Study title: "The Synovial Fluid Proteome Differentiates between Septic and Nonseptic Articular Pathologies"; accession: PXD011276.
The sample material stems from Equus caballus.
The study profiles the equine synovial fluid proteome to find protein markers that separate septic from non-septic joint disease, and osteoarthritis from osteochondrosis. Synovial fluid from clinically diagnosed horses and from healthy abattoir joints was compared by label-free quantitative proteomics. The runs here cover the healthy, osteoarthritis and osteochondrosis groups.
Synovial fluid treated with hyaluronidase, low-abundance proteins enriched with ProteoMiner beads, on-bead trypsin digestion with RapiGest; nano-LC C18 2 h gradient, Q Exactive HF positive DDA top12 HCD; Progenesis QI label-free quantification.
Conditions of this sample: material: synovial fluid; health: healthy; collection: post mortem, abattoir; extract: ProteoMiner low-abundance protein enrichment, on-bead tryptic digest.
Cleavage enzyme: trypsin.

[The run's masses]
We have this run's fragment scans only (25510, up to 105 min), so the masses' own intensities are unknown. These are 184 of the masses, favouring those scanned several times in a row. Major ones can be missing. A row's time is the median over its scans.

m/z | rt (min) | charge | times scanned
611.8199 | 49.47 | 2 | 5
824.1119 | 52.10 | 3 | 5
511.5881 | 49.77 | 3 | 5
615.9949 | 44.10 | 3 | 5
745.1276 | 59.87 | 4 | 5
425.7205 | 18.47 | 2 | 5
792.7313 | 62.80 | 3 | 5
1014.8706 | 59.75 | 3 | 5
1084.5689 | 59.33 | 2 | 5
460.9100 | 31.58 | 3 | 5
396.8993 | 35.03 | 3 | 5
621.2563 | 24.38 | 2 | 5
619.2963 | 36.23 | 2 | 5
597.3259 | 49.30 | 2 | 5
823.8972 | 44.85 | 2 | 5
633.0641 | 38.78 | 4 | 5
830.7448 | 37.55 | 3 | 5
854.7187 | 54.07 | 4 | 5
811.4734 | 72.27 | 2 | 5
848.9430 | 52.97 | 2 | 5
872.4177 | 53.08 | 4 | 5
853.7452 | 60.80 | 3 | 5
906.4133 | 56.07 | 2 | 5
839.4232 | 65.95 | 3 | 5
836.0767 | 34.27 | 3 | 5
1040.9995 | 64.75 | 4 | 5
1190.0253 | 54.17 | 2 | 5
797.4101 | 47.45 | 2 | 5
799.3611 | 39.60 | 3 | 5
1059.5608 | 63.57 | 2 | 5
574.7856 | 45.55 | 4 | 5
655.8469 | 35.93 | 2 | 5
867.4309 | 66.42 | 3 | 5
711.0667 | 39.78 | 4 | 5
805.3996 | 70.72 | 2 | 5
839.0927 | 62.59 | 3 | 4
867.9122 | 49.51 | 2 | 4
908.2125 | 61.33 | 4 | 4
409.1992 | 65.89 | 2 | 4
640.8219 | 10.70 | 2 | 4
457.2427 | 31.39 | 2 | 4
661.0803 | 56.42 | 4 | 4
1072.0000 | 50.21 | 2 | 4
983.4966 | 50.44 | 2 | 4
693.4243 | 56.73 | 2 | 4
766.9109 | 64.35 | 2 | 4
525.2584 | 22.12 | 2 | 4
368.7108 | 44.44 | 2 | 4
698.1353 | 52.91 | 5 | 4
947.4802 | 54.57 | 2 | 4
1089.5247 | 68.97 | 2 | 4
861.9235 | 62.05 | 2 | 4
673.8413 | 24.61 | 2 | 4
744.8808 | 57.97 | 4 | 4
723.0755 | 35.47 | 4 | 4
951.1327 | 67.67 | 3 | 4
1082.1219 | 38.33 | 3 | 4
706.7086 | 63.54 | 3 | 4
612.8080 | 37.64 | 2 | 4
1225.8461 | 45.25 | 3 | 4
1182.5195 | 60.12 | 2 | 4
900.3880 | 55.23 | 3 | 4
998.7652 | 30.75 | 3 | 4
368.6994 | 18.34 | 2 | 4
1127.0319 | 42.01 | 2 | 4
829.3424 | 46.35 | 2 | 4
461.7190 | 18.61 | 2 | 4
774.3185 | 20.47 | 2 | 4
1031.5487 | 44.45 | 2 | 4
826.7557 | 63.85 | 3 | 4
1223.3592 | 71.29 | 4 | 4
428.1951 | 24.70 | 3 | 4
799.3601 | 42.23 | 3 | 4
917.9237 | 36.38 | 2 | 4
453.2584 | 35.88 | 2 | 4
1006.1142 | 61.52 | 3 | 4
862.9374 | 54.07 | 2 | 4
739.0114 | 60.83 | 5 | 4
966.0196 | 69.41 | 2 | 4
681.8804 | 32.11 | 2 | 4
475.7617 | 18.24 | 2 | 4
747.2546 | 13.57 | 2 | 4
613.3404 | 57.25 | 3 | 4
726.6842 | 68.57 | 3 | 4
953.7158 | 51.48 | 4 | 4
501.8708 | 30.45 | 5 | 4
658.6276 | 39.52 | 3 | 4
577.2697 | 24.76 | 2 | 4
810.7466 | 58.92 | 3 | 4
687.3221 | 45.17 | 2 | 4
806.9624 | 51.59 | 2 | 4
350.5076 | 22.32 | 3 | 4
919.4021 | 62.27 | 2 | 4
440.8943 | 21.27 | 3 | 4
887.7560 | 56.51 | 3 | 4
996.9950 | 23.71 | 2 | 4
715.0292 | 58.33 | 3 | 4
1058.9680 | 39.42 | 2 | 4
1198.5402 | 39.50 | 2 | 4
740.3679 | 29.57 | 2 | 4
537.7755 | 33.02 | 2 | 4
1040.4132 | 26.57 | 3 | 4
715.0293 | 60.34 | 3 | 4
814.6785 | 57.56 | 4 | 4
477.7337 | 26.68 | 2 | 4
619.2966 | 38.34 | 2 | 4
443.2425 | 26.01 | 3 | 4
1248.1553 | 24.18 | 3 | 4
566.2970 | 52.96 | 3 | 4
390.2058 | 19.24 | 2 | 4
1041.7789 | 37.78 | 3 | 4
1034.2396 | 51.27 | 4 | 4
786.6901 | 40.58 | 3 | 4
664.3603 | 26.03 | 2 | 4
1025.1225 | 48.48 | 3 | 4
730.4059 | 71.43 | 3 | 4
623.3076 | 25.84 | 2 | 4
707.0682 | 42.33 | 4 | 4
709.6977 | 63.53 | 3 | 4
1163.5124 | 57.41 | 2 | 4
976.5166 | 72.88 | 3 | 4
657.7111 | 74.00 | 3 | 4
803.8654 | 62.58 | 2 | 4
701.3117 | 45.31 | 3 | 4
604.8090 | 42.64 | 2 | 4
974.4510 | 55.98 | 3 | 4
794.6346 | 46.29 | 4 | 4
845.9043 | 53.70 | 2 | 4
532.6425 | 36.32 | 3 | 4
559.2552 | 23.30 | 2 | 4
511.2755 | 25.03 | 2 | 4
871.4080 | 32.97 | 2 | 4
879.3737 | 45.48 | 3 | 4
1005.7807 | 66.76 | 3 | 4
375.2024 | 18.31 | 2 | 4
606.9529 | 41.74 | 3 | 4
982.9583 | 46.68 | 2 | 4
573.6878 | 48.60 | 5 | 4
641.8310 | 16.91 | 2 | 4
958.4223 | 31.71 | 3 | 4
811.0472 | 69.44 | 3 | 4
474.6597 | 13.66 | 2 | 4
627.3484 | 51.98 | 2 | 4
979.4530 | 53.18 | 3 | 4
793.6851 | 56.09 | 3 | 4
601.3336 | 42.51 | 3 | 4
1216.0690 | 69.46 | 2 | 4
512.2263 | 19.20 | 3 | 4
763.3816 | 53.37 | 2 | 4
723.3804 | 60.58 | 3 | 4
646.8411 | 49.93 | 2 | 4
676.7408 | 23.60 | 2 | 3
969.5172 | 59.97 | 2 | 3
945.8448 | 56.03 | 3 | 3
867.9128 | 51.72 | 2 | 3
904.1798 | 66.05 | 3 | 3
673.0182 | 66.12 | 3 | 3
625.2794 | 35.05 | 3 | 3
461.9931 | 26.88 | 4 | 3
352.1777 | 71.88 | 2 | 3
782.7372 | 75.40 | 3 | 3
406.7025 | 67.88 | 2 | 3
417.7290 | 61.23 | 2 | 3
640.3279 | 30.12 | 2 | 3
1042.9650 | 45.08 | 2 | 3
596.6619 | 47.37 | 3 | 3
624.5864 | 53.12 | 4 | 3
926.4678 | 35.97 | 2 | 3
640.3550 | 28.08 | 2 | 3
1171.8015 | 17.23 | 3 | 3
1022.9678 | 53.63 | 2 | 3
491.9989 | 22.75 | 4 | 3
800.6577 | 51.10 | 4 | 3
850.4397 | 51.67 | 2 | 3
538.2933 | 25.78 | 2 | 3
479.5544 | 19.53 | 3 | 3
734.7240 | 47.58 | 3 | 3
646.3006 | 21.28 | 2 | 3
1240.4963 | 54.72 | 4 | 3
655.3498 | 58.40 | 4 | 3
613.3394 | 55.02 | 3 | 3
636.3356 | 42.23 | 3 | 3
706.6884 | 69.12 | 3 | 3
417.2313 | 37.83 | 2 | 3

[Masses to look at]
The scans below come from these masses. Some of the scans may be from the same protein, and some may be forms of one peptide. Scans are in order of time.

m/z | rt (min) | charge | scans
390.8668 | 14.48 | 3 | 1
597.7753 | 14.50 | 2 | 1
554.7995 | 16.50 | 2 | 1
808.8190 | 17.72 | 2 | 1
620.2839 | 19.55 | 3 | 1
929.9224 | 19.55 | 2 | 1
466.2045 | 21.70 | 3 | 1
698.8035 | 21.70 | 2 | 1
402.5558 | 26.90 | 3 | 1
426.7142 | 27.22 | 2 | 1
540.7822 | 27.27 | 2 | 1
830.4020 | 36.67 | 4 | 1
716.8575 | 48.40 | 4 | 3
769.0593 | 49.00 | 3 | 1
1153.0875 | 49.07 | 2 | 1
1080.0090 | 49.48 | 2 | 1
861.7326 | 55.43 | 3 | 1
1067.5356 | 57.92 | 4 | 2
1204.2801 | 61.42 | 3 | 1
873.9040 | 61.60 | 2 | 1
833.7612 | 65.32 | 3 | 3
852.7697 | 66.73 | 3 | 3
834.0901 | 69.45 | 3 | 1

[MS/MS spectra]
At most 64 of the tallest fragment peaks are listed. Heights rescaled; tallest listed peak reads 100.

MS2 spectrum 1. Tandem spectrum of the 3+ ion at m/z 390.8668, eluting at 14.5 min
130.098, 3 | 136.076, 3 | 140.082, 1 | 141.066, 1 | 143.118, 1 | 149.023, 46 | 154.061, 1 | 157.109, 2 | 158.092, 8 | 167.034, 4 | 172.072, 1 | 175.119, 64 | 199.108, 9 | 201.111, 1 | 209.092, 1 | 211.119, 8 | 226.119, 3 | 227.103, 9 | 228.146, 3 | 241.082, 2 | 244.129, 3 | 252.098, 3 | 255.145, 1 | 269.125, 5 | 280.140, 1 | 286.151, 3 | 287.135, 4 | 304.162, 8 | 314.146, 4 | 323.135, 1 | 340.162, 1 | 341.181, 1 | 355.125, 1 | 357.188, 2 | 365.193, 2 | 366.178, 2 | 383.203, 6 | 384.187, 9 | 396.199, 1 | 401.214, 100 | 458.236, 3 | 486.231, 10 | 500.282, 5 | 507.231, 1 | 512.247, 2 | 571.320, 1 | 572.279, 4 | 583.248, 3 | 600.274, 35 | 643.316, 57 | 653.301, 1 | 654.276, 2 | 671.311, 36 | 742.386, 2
Fragment annotation: 401.21 y3; 175.12 y1; 643.32 a6; 671.31 b6; 600.27 b5; 486.23 b4; 384.19 y3-NH3; 227.10 internal PE; 199.11 internal PE-CO; 211.12 b2-NH3; 304.16 y2; 158.09 y1-NH3; 383.20 y3-H2O; 500.28 y4; 287.14 y2-NH3; 572.28 a5; 458.24 a4; 583.25 b5-NH3; 228.15 b2; 286.15 y2-H2O; 357.19 b3; 157.11 y1-H2O; 340.16 b3-NH3; 571.32 y5; 201.11 y3^2; 653.30 b6-H2O; 209.09 internal PE-H2O
Top hit: AREENAVPER [0.99]

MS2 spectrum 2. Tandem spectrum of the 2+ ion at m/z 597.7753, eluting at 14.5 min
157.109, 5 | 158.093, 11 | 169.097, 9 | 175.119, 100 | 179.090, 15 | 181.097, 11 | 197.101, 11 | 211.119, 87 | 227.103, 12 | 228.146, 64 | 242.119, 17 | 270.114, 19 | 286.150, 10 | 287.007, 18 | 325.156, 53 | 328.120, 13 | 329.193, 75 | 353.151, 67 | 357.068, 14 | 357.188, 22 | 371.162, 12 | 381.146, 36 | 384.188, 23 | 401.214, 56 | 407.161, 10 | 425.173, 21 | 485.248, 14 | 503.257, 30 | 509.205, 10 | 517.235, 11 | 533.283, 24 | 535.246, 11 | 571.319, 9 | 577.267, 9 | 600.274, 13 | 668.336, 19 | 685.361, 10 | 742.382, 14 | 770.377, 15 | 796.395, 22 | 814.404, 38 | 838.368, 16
Relative to scan 1, this peptide measures about 23.96 Da heavier. Shared peaks include scan 1's b2, b3, b5 and y1. Shifted by that mass: that scan's y2 to 328.12, y3 to 425.17.
Fragment annotation: 175.12 y1; 211.12 b2-NH3; 329.19 a3; 228.15 b2; 357.19 b3; 425.17 y3; 838.37 y7; 770.38 b7; 742.38 a7; 328.12 y2; 600.27 b5; 158.09 y1-NH3; 407.16 y3-H2O; 286.15 internal RE; 577.27 y5-H2O; 157.11 y1-H2O
Top hit: AREENAVPER + an aluminium ion in place of three protons (+23.958 Da) (site open) [0.90]

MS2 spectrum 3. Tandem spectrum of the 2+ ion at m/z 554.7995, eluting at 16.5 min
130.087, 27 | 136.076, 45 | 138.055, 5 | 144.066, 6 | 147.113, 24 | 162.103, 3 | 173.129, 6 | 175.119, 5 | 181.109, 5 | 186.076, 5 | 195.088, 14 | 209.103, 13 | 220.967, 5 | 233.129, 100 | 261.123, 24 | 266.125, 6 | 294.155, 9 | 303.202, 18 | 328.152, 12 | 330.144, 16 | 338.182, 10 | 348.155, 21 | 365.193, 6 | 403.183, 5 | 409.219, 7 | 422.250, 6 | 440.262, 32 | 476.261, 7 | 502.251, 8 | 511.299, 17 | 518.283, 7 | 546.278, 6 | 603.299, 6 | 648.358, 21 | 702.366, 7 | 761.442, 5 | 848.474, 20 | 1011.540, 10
Fragment annotation: 233.13 a2; 136.08 imm Y; 440.26 y4; 130.09 y1-NH3; 147.11 y1; 261.12 b2; 348.16 b3; 648.36 y6; 848.47 y8; 303.20 y3; 511.30 y5; 330.14 b3-H2O; 195.09 internal HG; 209.10 internal HA; 1011.54 y9; 338.18 internal SIH; 294.16 internal HGV; 409.22 internal SIHA; 266.13 internal AHG; 365.19 internal AHGV; 422.25 y4-H2O; 181.11 internal HA-CO; 761.44 y7; 403.18 internal HAHG
Top hit: PYSIHAHGVK [0.99]

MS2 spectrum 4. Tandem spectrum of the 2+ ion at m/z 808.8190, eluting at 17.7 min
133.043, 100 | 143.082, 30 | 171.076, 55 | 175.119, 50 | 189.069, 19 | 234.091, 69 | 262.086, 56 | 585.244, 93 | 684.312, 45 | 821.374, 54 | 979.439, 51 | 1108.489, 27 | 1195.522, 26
Fragment annotation: 133.04 a1; 585.24 y4; 234.09 a2; 262.09 b2; 821.37 y6; 979.44 y8; 175.12 y1; 684.31 y5; 1108.49 y9; 1195.52 y10
Top hit: C(cam)TC(cam)SESAHVSC(cam)YR [0.99]

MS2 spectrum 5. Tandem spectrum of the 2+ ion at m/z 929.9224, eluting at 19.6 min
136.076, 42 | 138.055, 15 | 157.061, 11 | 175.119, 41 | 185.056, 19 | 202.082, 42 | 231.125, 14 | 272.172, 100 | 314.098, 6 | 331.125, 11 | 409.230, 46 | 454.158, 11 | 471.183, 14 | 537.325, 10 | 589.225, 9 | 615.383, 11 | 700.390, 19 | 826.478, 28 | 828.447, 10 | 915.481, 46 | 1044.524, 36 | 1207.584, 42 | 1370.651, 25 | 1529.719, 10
Fragment annotation: 272.17 y2; 409.23 y3; 915.48 y7; 1207.58 y9; 136.08 imm Y; 202.08 b2; 175.12 y1; 1044.52 y8; 1370.65 y10; 700.39 y5; 185.06 b2-NH3; 471.18 b5-H2O; 331.13 b3; 828.45 y6; 537.33 y4; 314.10 b3-NH3
Top hit: SNEGTYYESQYKHPR [0.99]

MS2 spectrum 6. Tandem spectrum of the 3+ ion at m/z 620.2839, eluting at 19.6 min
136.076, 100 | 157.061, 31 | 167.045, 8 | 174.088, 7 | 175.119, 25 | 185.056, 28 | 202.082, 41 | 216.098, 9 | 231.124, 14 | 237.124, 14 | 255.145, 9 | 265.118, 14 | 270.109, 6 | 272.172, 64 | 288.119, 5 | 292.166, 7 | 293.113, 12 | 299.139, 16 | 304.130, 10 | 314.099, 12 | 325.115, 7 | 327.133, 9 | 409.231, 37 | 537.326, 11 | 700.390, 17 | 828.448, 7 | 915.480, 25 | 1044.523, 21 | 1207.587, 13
The same neutral mass as scan 5, in a different charge state and at about the same time. Recurring here: scan 5's y2, y3, y4, y5, y6, y7, y8 and y9.
Fragment annotation: 136.08 imm Y; 272.17 y2; 202.08 b2; 409.23 y3; 185.06 b2-NH3; 175.12 y1; 915.48 y7; 1044.52 y8; 700.39 y5; 299.14 internal YY-CO; 265.12 internal TY; 237.12 internal TY-CO; 1207.59 y9; 314.10 b3-NH3; 293.11 internal YE; 537.33 y4; 216.10 internal SQ; 327.13 internal YY; 255.15 y2-NH3; 828.45 y6; 174.09 a2; 292.17 internal YK; 270.11 internal EGT-H2O; 288.12 internal EGT
Top hit: SNEGTYYESQYKHPR [0.99]

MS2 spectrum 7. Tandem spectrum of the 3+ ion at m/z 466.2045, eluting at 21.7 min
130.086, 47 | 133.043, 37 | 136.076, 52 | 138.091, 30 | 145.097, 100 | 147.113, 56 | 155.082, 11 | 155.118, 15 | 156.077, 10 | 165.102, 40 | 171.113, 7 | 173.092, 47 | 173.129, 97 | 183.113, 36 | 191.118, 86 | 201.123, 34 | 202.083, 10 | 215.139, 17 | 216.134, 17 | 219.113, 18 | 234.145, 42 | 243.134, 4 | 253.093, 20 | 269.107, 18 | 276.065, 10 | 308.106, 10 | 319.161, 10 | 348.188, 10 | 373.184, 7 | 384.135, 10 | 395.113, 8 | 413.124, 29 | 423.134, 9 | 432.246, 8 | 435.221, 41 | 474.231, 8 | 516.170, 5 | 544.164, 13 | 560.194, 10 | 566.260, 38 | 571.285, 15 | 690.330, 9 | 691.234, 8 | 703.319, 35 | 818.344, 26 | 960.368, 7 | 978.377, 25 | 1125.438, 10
Fragment annotation: 145.10 internal TA-CO; 173.13 a2; 191.12 internal AF-CO; 147.11 y1; 173.09 internal TA; 130.09 y1-NH3; 234.15 y2; 435.22 y4; 566.26 y5; 133.04 imm C(cam); 183.11 b2-H2O; 703.32 y6; 201.12 b2; 413.12 internal C(cam)DH; 818.34 y7; 978.38 y8; 253.09 internal DH; 219.11 internal AF; 269.11 internal HM; 216.13 y2-H2O; 544.16 internal C(cam)DHM; 155.08 internal TA-H2O; 384.14 internal DHM; 202.08 internal SN; 276.07 internal C(cam)D; 348.19 y3; 1125.44 y9; 560.19 internal FC(cam)DH; 308.11 internal FC(cam); 423.13 internal FC(cam)D; 960.37 y8-H2O
Top hit: VTAFC(cam)DHMSNSK [0.99]

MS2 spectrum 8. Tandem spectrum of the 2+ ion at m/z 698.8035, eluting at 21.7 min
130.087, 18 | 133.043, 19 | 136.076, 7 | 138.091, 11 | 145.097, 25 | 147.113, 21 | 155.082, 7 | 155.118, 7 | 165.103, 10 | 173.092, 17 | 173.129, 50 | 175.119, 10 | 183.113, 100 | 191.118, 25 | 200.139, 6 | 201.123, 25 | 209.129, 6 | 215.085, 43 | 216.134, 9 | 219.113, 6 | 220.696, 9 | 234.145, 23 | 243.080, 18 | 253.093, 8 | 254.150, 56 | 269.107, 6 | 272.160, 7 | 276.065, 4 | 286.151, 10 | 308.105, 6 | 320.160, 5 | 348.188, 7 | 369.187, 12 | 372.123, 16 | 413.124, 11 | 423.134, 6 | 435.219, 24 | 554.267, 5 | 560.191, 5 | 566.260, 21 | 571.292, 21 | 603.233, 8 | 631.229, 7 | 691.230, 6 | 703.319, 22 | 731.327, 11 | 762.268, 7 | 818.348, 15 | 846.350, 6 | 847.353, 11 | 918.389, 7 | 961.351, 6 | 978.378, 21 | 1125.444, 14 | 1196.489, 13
Same neutral mass as scan 7, in a different charge state and at about the same time. Recurring here: scan 7's y2, y3, y4, y5, y6, y7, y8 and y9.
Fragment annotation: 183.11 b2-H2O; 254.15 b3-H2O; 173.13 a2; 201.12 b2; 145.10 internal TA-CO; 191.12 internal AF-CO; 435.22 y4; 234.15 y2; 703.32 y6; 147.11 y1; 978.38 y8; 566.26 y5; 133.04 imm C(cam); 130.09 y1-NH3; 173.09 internal TA; 818.35 y7; 1125.44 y9; 1196.49 y10; 413.12 internal C(cam)DH; 216.13 y2-H2O; 253.09 internal DH; 348.19 y3; 155.08 internal TA-H2O; 272.16 b3; 269.11 internal HM; 961.35 y8-NH3; 219.11 internal AF; 308.11 internal FC(cam); 423.13 internal FC(cam)D; 320.16 internal TAF; 560.19 internal FC(cam)DH; 276.07 internal C(cam)D
Top hit: VTAFC(cam)DHMSNSK [0.99]

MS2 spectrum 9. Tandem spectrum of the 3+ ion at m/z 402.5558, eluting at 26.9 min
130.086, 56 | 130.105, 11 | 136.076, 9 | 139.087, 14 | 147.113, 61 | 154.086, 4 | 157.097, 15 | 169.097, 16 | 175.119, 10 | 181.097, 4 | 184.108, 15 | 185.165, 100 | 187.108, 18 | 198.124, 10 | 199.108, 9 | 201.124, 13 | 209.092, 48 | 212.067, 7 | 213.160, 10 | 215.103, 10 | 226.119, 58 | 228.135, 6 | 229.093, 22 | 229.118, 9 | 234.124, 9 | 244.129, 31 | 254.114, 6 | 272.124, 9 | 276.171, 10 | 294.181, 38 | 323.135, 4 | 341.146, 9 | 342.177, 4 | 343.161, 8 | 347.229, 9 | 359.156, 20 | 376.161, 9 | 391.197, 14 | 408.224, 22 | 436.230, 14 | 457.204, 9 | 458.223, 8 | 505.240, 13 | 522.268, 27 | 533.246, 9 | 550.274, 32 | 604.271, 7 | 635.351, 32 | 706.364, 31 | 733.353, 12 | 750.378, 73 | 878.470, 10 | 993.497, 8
Fragment annotation: 185.17 a2; 750.38 y6; 147.11 y1; 130.09 y1-NH3; 294.18 y2; 635.35 y5; 244.13 internal DK; 522.27 y4; 408.22 y3; 229.09 internal NN; 359.16 internal DKD; 187.11 internal VD-CO; 391.20 y3-NH3; 505.24 y4-NH3; 201.12 internal DL-CO; 733.35 y6-NH3; 215.10 internal VD; 213.16 b2; 276.17 y2-H2O; 878.47 y7; 229.12 internal DL; 457.20 internal DLNN; 376.16 internal NNF; 343.16 internal DLN; 993.50 y8; 458.22 internal VDKD; 228.14 internal LN; 342.18 internal LNN
Top hit: LVDKDLNNFK [0.99]

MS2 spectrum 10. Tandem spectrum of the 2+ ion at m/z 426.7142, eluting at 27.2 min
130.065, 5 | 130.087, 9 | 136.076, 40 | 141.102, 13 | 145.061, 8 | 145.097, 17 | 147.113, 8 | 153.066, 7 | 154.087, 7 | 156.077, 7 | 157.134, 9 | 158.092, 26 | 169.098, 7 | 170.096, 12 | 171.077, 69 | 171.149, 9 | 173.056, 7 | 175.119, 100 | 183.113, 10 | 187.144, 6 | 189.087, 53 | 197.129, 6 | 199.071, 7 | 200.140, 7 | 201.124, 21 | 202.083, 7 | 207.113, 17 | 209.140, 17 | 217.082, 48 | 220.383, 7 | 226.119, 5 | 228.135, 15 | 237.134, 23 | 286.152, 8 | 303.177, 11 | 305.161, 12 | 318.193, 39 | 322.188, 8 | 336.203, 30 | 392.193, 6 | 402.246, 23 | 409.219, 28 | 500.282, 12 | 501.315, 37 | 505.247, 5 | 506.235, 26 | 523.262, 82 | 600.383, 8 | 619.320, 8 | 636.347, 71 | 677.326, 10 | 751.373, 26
Fragment annotation: 175.12 y1; 523.26 y4; 636.35 y5; 189.09 a2; 217.08 b2; 409.22 y3; 158.09 y1-NH3; 751.37 y6; 506.24 y4-NH3; 228.14 internal IN; 305.16 y2-NH3; 619.32 y5-NH3; 322.19 y2; 202.08 internal NS; 199.07 b2-H2O; 200.14 internal IN-CO; 392.19 y3-NH3; 505.25 y4-H2O
Top hit: TDINSFR [0.99]

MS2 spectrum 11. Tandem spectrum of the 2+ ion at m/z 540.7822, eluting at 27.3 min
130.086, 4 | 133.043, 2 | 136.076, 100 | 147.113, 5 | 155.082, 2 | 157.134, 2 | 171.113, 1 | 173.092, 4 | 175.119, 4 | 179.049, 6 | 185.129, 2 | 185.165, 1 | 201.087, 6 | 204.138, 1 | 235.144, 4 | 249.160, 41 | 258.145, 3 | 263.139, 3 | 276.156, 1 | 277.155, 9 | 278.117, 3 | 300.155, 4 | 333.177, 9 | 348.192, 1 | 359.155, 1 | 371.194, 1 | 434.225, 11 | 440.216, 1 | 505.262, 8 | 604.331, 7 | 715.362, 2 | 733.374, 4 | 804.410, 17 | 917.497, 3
Fragment annotation: 136.08 imm Y; 249.16 a2; 804.41 y8; 434.23 y4; 333.18 y3; 277.16 b2; 505.26 y5; 604.33 y6; 201.09 internal AE; 147.11 y1; 300.16 internal AEV; 733.37 y7; 130.09 y1-NH3; 173.09 internal AT; 917.50 y9; 258.15 y2-H2O; 715.36 y7-H2O; 157.13 internal LA-CO; 155.08 internal AT-H2O; 185.13 internal LA; 171.11 internal VA; 276.16 y2; 359.16 internal ATGE; 371.19 internal AEVA; 348.19 b3
Top hit: YLAEVATGEK [0.99]

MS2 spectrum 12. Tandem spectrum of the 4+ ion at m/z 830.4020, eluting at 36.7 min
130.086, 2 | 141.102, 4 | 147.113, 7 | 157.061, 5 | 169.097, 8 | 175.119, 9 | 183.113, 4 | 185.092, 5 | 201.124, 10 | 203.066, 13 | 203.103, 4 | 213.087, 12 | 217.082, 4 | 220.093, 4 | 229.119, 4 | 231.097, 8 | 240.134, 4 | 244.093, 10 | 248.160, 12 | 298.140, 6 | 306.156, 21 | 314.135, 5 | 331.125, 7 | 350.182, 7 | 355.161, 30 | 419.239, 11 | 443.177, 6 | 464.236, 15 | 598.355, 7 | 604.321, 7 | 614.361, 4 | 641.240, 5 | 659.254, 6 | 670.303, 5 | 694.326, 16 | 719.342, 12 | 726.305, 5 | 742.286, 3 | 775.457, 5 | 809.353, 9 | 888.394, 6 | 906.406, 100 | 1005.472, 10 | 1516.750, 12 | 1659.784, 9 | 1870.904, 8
Fragment annotation: 906.41 y8; 355.16 internal PAAD; 694.33 y6; 464.24 y4; 203.07 internal SD; 719.34 b7; 248.16 y2; 1516.75 b14; 213.09 internal PD; 1005.47 y9; 201.12 internal LS; 244.09 internal DQ; 809.35 y7; 1659.78 p^2; 1870.90 b18; 231.10 internal TE; 169.10 internal PA; 331.13 internal SDQ; 147.11 y1; 443.18 internal PDTE; 888.39 y8-H2O; 659.25 internal PDTESE; 314.14 internal PDT; 185.09 internal PD-CO; 240.13 internal PAA; 203.10 internal TE-CO; 229.12 internal EV; 141.10 internal PA-CO; 217.08 internal DT; 183.11 internal LS-H2O; 130.09 y1-NH3
Top hit: PEHLGQGGVQREEVPAADLSDQVPDTESETK [0.90]

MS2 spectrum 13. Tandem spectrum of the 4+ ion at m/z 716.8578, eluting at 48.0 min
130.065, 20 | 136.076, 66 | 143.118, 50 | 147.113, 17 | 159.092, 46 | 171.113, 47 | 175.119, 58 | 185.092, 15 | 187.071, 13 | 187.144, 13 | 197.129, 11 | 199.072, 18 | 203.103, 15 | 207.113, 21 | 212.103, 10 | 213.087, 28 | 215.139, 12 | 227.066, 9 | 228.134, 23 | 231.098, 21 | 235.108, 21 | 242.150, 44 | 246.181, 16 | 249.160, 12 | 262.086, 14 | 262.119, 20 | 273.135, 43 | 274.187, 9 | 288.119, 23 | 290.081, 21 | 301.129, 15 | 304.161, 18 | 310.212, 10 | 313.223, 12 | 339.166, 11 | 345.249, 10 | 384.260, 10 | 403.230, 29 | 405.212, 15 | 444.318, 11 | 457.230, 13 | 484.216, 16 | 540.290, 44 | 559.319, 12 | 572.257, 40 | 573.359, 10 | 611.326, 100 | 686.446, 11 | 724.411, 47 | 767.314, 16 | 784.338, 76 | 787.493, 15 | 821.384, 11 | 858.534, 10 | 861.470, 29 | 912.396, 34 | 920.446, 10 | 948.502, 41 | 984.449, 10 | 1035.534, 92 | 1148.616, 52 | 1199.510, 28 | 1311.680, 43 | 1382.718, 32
Fragment annotation: 611.33 y5; 1035.53 y9; 784.34 b6; 136.08 imm Y; 175.12 y1; 1148.62 y10; 143.12 internal GL-CO; 171.11 internal GL; 724.41 y6; 159.09 imm W; 242.15 internal GLA; 540.29 y4; 1311.68 y11; 273.14 a2; 948.50 y8; 572.26 b4; 912.40 b7; 1382.72 y12; 861.47 y7; 403.23 y3; 213.09 internal DP; 1199.51 b10; 288.12 internal TEG; 228.13 internal GLG; 207.11 internal AY-CO; 231.10 internal TE; 235.11 internal AY; 304.16 y2; 767.31 b6-NH3; 484.22 internal RDPD; 203.10 internal TE-CO; 301.13 b2; 405.21 internal GLAY; 185.09 internal DP-CO; 187.07 internal EG; 457.23 b3
Top hit: NWRDPDQTEGLGLAYLSSHIAHVER [0.99]
Probably mixed in: C(cam)EVMHGIEDSEATLEVVVK/3 at m/z 715.68, with 147.11 y1; 246.18 y2; 290.08 b2; 345.25 y3; 444.32 y4; 573.36 y5; 686.45 y6; 787.49 y7; 858.53 y8

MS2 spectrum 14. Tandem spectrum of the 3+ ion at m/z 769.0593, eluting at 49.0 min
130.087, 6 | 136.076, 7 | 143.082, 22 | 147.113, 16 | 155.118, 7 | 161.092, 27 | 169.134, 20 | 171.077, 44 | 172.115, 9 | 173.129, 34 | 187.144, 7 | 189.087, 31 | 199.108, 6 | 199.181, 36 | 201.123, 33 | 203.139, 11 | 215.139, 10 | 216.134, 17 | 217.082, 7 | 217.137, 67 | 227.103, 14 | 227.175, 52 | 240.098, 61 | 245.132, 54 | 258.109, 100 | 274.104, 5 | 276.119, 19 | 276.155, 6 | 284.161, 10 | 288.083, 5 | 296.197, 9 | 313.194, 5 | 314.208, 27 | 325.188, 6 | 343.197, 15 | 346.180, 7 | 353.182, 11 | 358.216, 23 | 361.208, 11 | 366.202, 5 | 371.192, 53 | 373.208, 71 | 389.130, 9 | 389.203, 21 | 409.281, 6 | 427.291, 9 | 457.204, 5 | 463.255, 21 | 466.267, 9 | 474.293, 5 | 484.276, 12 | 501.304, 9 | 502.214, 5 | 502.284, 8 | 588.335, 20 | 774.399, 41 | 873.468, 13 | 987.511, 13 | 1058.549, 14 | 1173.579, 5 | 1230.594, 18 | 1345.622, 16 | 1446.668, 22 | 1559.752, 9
Fragment annotation: 258.11 b3-H2O; 373.21 y3; 217.14 internal IM-CO; 245.13 internal IM; 371.19 b4-H2O; 227.18 internal II; 171.08 b2-H2O; 774.40 y7; 199.18 internal II-CO; 173.13 internal SI-CO; 201.12 internal SI; 189.09 b2; 314.21 internal SII; 161.09 a2; 358.22 internal IIM; 1446.67 y14; 389.20 b4; 588.34 y5; 276.12 b3; 1230.59 y12; 216.13 internal SK; 147.11 y1; 1345.62 y13; 1058.55 y10; 227.10 internal PE; 873.47 y8; 987.51 y9; 484.28 b5-H2O; 361.21 a4; 215.14 internal LT; 296.20 internal SII-H2O; 427.29 internal SIII; 389.13 internal TDGD; 501.30 y4; 1559.75 y15; 502.28 b5; 217.08 internal TD; 346.18 internal MLT; 187.14 internal LT-CO; 130.09 y1-NH3; 276.16 y2; 199.11 internal PE-CO; 474.29 a5; 274.10 internal TDG; 288.08 internal DGD; 1173.58 y11
Top hit: STSIIIMLTDGDANVGESKPEK [0.99]

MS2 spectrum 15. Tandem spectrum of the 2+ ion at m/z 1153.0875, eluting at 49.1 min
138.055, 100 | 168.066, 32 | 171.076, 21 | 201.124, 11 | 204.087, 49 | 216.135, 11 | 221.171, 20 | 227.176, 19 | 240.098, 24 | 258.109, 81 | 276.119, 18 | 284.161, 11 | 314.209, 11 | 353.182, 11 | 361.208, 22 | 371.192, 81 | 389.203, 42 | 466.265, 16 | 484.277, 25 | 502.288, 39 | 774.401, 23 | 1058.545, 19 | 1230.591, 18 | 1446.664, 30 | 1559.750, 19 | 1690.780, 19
Same neutral mass as scan 14, in a different charge state and at about the same time. Shared peaks include that scan's b3, b4, b5, y7, y10, y12, y14 and y15.
Fragment annotation: 258.11 b3-H2O; 371.19 b4-H2O; 389.20 b4; 502.29 b5; 1446.66 y14; 484.28 b5-H2O; 774.40 y7; 361.21 a4; 171.08 b2-H2O; 1559.75 y15; 1690.78 y16; 1058.55 y10; 227.18 internal II; 276.12 b3; 1230.59 y12; 216.14 internal SK; 314.21 internal SII; 201.12 internal SI
Top hit: STSIIIMLTDGDANVGESKPEK [0.90]

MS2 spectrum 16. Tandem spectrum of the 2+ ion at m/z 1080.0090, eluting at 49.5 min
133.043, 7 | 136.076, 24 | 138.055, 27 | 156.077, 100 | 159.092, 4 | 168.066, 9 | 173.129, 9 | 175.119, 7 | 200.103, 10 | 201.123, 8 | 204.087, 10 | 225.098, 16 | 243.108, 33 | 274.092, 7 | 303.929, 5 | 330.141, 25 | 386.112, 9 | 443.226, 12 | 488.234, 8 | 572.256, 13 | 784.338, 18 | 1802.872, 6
Against scan 13, the neutral mass is about 705.40 Da lighter. Shared peaks include that scan's b4 and b6. Shifted by that mass: that scan's y7 to 156.08 (y1 here), y8 to 243.11 (y2 here), y9 to 330.14 (y3 here), y10 to 443.23 (y4 here).
Fragment annotation: 156.08 y1; 243.11 y2; 330.14 y3; 136.08 imm Y; 784.34 b6; 225.10 y2-H2O; 572.26 b4; 443.23 y4; 173.13 internal LS-CO; 201.12 internal LS; 159.09 imm W
Top hit: NWRDPDQTEGLGLAYLSSH [0.90]

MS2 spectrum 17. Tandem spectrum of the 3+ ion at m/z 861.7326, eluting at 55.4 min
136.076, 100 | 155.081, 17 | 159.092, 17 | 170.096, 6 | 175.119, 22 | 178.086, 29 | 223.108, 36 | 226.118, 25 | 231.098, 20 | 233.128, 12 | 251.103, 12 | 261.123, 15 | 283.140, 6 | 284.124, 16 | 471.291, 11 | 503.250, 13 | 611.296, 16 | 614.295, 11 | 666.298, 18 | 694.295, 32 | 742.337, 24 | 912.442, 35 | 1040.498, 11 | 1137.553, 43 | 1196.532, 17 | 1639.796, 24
Fragment annotation: 136.08 imm Y; 1137.55 y9; 223.11 a2; 912.44 y7; 694.30 internal PGESWH; 226.12 internal PQ; 742.34 y5; 1639.80 y13; 175.12 y1; 159.09 imm W; 155.08 internal PG; 1196.53 b20-NH3^2; 284.12 internal PGE; 611.30 y4; 261.12 internal PY; 503.25 internal PYLE; 251.10 b2; 233.13 internal PY-CO; 1040.50 y8; 283.14 internal PQG
Top hit: YSPGESWHPYLEPQGLMYC(cam)LR [0.90]

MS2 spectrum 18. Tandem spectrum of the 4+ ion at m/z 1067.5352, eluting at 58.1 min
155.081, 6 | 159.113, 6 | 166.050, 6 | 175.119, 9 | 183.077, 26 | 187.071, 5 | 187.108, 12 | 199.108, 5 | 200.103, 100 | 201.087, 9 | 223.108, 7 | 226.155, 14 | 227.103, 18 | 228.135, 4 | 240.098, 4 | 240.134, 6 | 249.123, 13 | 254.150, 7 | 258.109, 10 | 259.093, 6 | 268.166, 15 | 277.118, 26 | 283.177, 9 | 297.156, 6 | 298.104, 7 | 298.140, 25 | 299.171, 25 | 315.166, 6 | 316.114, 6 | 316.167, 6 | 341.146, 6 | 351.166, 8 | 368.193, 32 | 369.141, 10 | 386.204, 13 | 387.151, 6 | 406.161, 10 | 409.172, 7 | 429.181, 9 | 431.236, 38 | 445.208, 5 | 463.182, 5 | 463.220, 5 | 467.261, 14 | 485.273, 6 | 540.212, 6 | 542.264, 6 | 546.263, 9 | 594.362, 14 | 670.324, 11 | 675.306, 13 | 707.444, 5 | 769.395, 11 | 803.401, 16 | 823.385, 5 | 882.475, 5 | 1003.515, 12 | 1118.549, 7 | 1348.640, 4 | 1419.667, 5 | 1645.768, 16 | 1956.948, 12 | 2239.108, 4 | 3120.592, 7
Fragment annotation: 200.10 b2; 431.24 y4; 368.19 b4-H2O; 183.08 b2-NH3; 277.12 internal FE; 298.14 internal AEP; 299.17 b3; 227.10 internal EP; 1645.77 y15; 803.40 y7; 268.17 internal LGP; 467.26 b5-H2O; 226.16 internal PK; 386.20 b4; 675.31 y6; 249.12 internal FE-CO; 187.11 internal VS; 1956.95 y18; 1003.52 y9; 670.32 internal PEAMLQ; 258.11 internal EGA; 406.16 internal FEE; 546.26 y5; 283.18 internal GPK; 201.09 internal AE; 429.18 internal PEAM; 175.12 y1; 1118.55 y10; 3120.59 y29; 298.10 internal EEG-H2O; 259.09 internal EE; 542.26 internal PEAML; 316.17 internal AML; 316.11 internal EEG; 155.08 internal GP; 485.27 b5; 387.15 internal EEGA; 159.11 internal VS-CO; 315.17 internal QVS; 297.16 internal QVS-H2O; 1419.67 y13; 199.11 internal PT; 187.07 internal EG; 463.22 internal SVFE; 445.21 internal EAML; 463.18 internal FEEG; 823.39 y15^2; 2239.11 y21; 240.10 internal EGA-H2O; 1348.64 y12; 228.14 internal QV
Top hit: AQVSVFEEGAEPEAMLQVLGPKPTLPEATEDTVKEDAANR [0.90]

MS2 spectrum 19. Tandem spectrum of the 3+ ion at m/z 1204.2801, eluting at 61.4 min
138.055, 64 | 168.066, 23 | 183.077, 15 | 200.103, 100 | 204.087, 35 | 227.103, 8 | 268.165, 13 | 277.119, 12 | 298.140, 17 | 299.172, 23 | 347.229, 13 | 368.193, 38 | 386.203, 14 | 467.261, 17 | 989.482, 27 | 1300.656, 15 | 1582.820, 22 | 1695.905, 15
Relative to scan 18, this peptide measures about 656.29 Da lighter. Recurring here: scan 18's b2, b3 and b4. Shifted by that mass: that scan's y9 to 347.23 (y3 here), y15 to 989.48 (y9 here), y18 to 1300.66 (y12 here), y21 to 1582.82 (y15 here).
Fragment annotation: 200.10 b2; 368.19 b4-H2O; 989.48 y9; 299.17 b3; 1582.82 y15; 298.14 internal AEP; 467.26 b5-H2O; 1300.66 y12; 183.08 b2-NH3; 1695.91 y16; 386.20 b4; 347.23 y3; 268.17 internal LGP; 277.12 internal FE; 227.10 internal EP
Top hit: AQVSVFEEGAEPEAMLQVLGPKPTLPEATEDTVK [0.60] / other [0.40]

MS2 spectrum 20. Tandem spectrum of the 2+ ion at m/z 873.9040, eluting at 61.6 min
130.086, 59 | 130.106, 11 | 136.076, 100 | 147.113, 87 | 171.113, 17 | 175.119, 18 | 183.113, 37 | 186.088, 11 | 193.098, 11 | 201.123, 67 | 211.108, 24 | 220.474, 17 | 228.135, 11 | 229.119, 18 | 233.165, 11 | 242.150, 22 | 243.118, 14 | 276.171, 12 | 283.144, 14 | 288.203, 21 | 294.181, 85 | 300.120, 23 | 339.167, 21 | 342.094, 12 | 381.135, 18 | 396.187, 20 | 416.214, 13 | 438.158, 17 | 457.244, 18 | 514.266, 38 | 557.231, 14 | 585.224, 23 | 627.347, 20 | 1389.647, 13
Fragment annotation: 136.08 imm Y; 147.11 y1; 294.18 y2; 130.09 y1-NH3; 514.27 y4; 585.22 b5; 627.35 y5; 457.24 y3; 381.14 b3; 438.16 b4; 171.11 internal LG; 557.23 a5; 276.17 y2-H2O; 228.14 internal VQ; 186.09 internal QG
Top hit: EVQGFESATFLGYFK and an aluminium ion in place of three protons (+23.958 Da), position not fixed by the fragments [0.90]

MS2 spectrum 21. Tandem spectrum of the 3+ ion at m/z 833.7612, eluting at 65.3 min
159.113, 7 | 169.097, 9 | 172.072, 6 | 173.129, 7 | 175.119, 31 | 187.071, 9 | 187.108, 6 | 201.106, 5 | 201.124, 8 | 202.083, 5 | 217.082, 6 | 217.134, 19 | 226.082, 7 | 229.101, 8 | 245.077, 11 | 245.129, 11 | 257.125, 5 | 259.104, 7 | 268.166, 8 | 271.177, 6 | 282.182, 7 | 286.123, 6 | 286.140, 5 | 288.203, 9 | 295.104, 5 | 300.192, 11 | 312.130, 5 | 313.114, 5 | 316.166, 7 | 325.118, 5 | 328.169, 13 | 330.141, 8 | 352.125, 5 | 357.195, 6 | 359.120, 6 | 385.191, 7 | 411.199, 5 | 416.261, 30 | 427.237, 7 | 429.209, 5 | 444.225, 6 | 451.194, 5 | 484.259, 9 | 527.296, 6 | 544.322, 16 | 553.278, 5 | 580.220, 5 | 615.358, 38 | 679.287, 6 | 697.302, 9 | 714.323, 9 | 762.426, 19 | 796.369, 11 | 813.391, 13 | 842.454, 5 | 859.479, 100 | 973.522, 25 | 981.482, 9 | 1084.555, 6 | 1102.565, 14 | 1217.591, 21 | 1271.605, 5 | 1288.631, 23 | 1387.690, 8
Fragment annotation: 859.48 y8; 615.36 y6; 175.12 y1; 416.26 y4; 973.52 y9; 1288.63 y12; 1217.59 y11; 762.43 y7; 217.13 internal PF-CO; 544.32 y5; 1102.57 y10; 328.17 internal PMV; 813.39 b9; 796.37 b9-NH3; 245.08 internal DE; 245.13 internal PF; 300.19 internal VSL; 169.10 b2-H2O; 981.48 b11-H2O; 187.07 internal AD; 714.32 b8; 288.20 y2; 697.30 b8-NH3; 1387.69 y13; 330.14 internal SNGA; 201.12 internal SL; 229.10 internal PM; 173.13 internal SL-CO; 259.10 internal SNG; 159.11 a2; 385.19 internal GPMV; 427.24 internal PMVV; 282.18 internal VSL-H2O; 316.17 internal PFA; 527.30 y5-NH3; 359.12 internal DEN; 187.11 b2; 444.23 internal PFAQ; 172.07 internal NG; 1084.56 y10-H2O; 271.18 y2-NH3; 217.08 internal DE-CO; 286.12 internal GPM; 202.08 internal SN; 1271.61 y12-NH3; 411.20 b5-H2O; 201.11 internal PM-CO; 842.45 y8-NH3; 286.14 internal VAD; 257.13 internal AQG; 429.21 b5
Top hit: VSNGAGPMVVSLVADENPFAQGALR [0.99]

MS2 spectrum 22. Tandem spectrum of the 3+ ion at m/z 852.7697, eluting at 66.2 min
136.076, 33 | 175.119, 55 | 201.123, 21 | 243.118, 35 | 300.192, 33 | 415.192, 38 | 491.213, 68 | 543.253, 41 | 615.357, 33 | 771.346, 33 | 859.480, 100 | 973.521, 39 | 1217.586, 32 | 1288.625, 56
Fragment annotation: 859.48 y8; 1288.63 y12; 175.12 y1; 543.25 b6; 973.52 y9; 415.19 b4; 300.19 internal VSL; 615.36 y6; 771.35 b8; 1217.59 y11; 201.12 internal SL
Top hit: (cam)-VSNGAGPMVVSLVADENPFAQGALR [0.40] / other [0.60]

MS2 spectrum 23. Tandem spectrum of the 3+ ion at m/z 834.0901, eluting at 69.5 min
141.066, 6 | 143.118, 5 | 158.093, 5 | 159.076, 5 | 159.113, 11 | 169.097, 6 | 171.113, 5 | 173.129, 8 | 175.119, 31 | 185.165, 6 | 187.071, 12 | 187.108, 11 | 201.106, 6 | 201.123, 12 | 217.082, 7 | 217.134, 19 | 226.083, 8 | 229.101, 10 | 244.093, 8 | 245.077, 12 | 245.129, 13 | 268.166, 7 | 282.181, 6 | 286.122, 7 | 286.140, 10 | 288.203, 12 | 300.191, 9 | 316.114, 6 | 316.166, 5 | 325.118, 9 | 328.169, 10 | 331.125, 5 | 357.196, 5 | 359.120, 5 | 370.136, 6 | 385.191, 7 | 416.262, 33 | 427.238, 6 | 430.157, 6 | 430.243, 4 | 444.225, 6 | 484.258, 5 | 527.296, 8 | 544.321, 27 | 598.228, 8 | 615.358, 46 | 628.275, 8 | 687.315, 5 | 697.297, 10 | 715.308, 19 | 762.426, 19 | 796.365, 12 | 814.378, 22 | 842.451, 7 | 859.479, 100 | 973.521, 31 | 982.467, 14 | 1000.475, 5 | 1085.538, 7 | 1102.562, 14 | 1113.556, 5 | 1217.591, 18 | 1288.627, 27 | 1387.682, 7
Compared with scan 21, this peptide measures about 0.99 Da heavier. The peaks in common include that scan's y5, y6, y7, y8, y9, y10, y11 and y12. Shifted by that mass: that scan's b8 to 715.31, b9 to 814.38.
Fragment annotation: 859.48 y8; 615.36 y6; 416.26 y4; 973.52 y9; 175.12 y1; 544.32 y5; 1288.63 y12; 814.38 b9; 762.43 y7; 715.31 b8; 217.13 internal PF-CO; 1217.59 y11; 982.47 b11-H2O; 1102.56 y10; 245.13 internal PF; 245.08 internal DE; 288.20 y2; 796.37 b9-H2O; 187.07 internal AD; 201.12 internal SL; 187.11 b2; 159.11 a2; 697.30 b8-H2O; 328.17 internal PMV; 229.10 internal PM; 286.14 internal VAD; 300.19 internal VSL; 226.08 internal EN-H2O; 173.13 internal SL-CO; 527.30 y5-NH3; 244.09 internal EN; 286.12 internal GPM; 842.45 y8-NH3; 1085.54 y10-NH3; 217.08 internal DE-CO; 385.19 internal GPMV; 282.18 internal VSL-H2O; 316.11 internal ADE; 169.10 b2-H2O; 430.16 internal ADEN; 201.11 internal PM-CO; 427.24 internal PMVV; 444.23 internal PFAQ; 359.12 internal DEN; 687.32 a8; 1000.48 b11; 158.09 y1-NH3; 159.08 internal AD-CO; 1113.56 b12; 331.13 internal SN(deam)GA; 316.17 internal PFA; 143.12 internal VA-CO; 171.11 internal VA; 430.24 y8^2
Top hit: VSN(deam)GAGPMVVSLVADENPFAQGALR [0.90]

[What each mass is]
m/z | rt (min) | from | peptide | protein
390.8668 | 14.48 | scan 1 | AREENAVPER | ITIH3
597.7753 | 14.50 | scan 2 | AREENAVPER with an aluminium ion in place of three protons (+23.958 Da) (unlocalised) | ITIH3
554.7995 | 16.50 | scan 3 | PYSIHAHGVK | Ceruloplasmin (F6PQ46)
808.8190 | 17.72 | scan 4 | C(cam)TC(cam)SESAHVSC(cam)YR | CHRDL2
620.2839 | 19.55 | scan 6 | SNEGTYYESQYKHPR | Ceruloplasmin (F6PQ46)
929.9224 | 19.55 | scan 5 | SNEGTYYESQYKHPR | Ceruloplasmin (F6PQ46)
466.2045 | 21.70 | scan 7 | VTAFC(cam)DHMSNSK | ADIB
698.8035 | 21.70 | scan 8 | VTAFC(cam)DHMSNSK | ADIB
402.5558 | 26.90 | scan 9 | LVDKDLNNFK | ITIH3
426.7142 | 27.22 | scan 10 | TDINSFR | Coagulation factor V (F7DZ01)
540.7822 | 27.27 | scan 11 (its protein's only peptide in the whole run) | YLAEVATGEK | YWHAG (rests on one peptide)
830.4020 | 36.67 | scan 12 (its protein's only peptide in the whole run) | PEHLGQGGVQREEVPAADLSDQVPDTESETK | C3 of Bos taurus, a contaminant (rests on one peptide)
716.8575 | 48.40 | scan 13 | NWRDPDQTEGLGLAYLSSHIAHVER | GSN
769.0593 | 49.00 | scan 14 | STSIIIMLTDGDANVGESKPEK | ITIH3
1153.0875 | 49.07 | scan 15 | STSIIIMLTDGDANVGESKPEK | ITIH3
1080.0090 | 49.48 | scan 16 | NWRDPDQTEGLGLAYLSSH | GSN
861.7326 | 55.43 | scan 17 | YSPGESWHPYLEPQGLMYC(cam)LR | CHRDL2
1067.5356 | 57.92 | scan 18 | AQVSVFEEGAEPEAMLQVLGPKPTLPEATEDTVKEDAANR | GSN
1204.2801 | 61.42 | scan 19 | AQVSVFEEGAEPEAMLQVLGPKPTLPEATEDTVK (uncertain) | GSN, if the peptide is right
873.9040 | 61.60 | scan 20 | EVQGFESATFLGYFK with an aluminium ion in place of three protons (+23.958 Da) (unlocalised) | GSN
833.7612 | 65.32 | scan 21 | VSNGAGPMVVSLVADENPFAQGALR | GSN
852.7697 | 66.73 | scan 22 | (cam)-VSNGAGPMVVSLVADENPFAQGALR (only a guess) | GSN, if the peptide is right
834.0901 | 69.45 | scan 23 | VSN(deam)GAGPMVVSLVADENPFAQGALR | GSN

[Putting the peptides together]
- Scans 1, 2, 9, 14 and 15: 3 peptides of Inter-alpha-trypsin inhibitor heavy chain H3 (ITIH3, F7AE68). These scans cover residues 369-400 and 500-509 of its 884 residues.
- Scans 3, 5 and 6: 2 peptides of Ceruloplasmin (CP, F6PQ46). These scans cover residues 484-498 and 831-840 of its 1066 residues.
- Scans 4 and 17: 2 peptides of Chordin like 2 (CHRDL2, A0A3Q2I865). These scans cover residues 40-73 of its 481 residues.
- Scans 13, 16, 18, 20, 21 and 23: 5 peptides of Gelsolin (GSN, Q28372). These scans cover residues 97-111, 205-244, 252-276 and 344-368 of its 731 residues. Scans 19 and 22 may belong here too.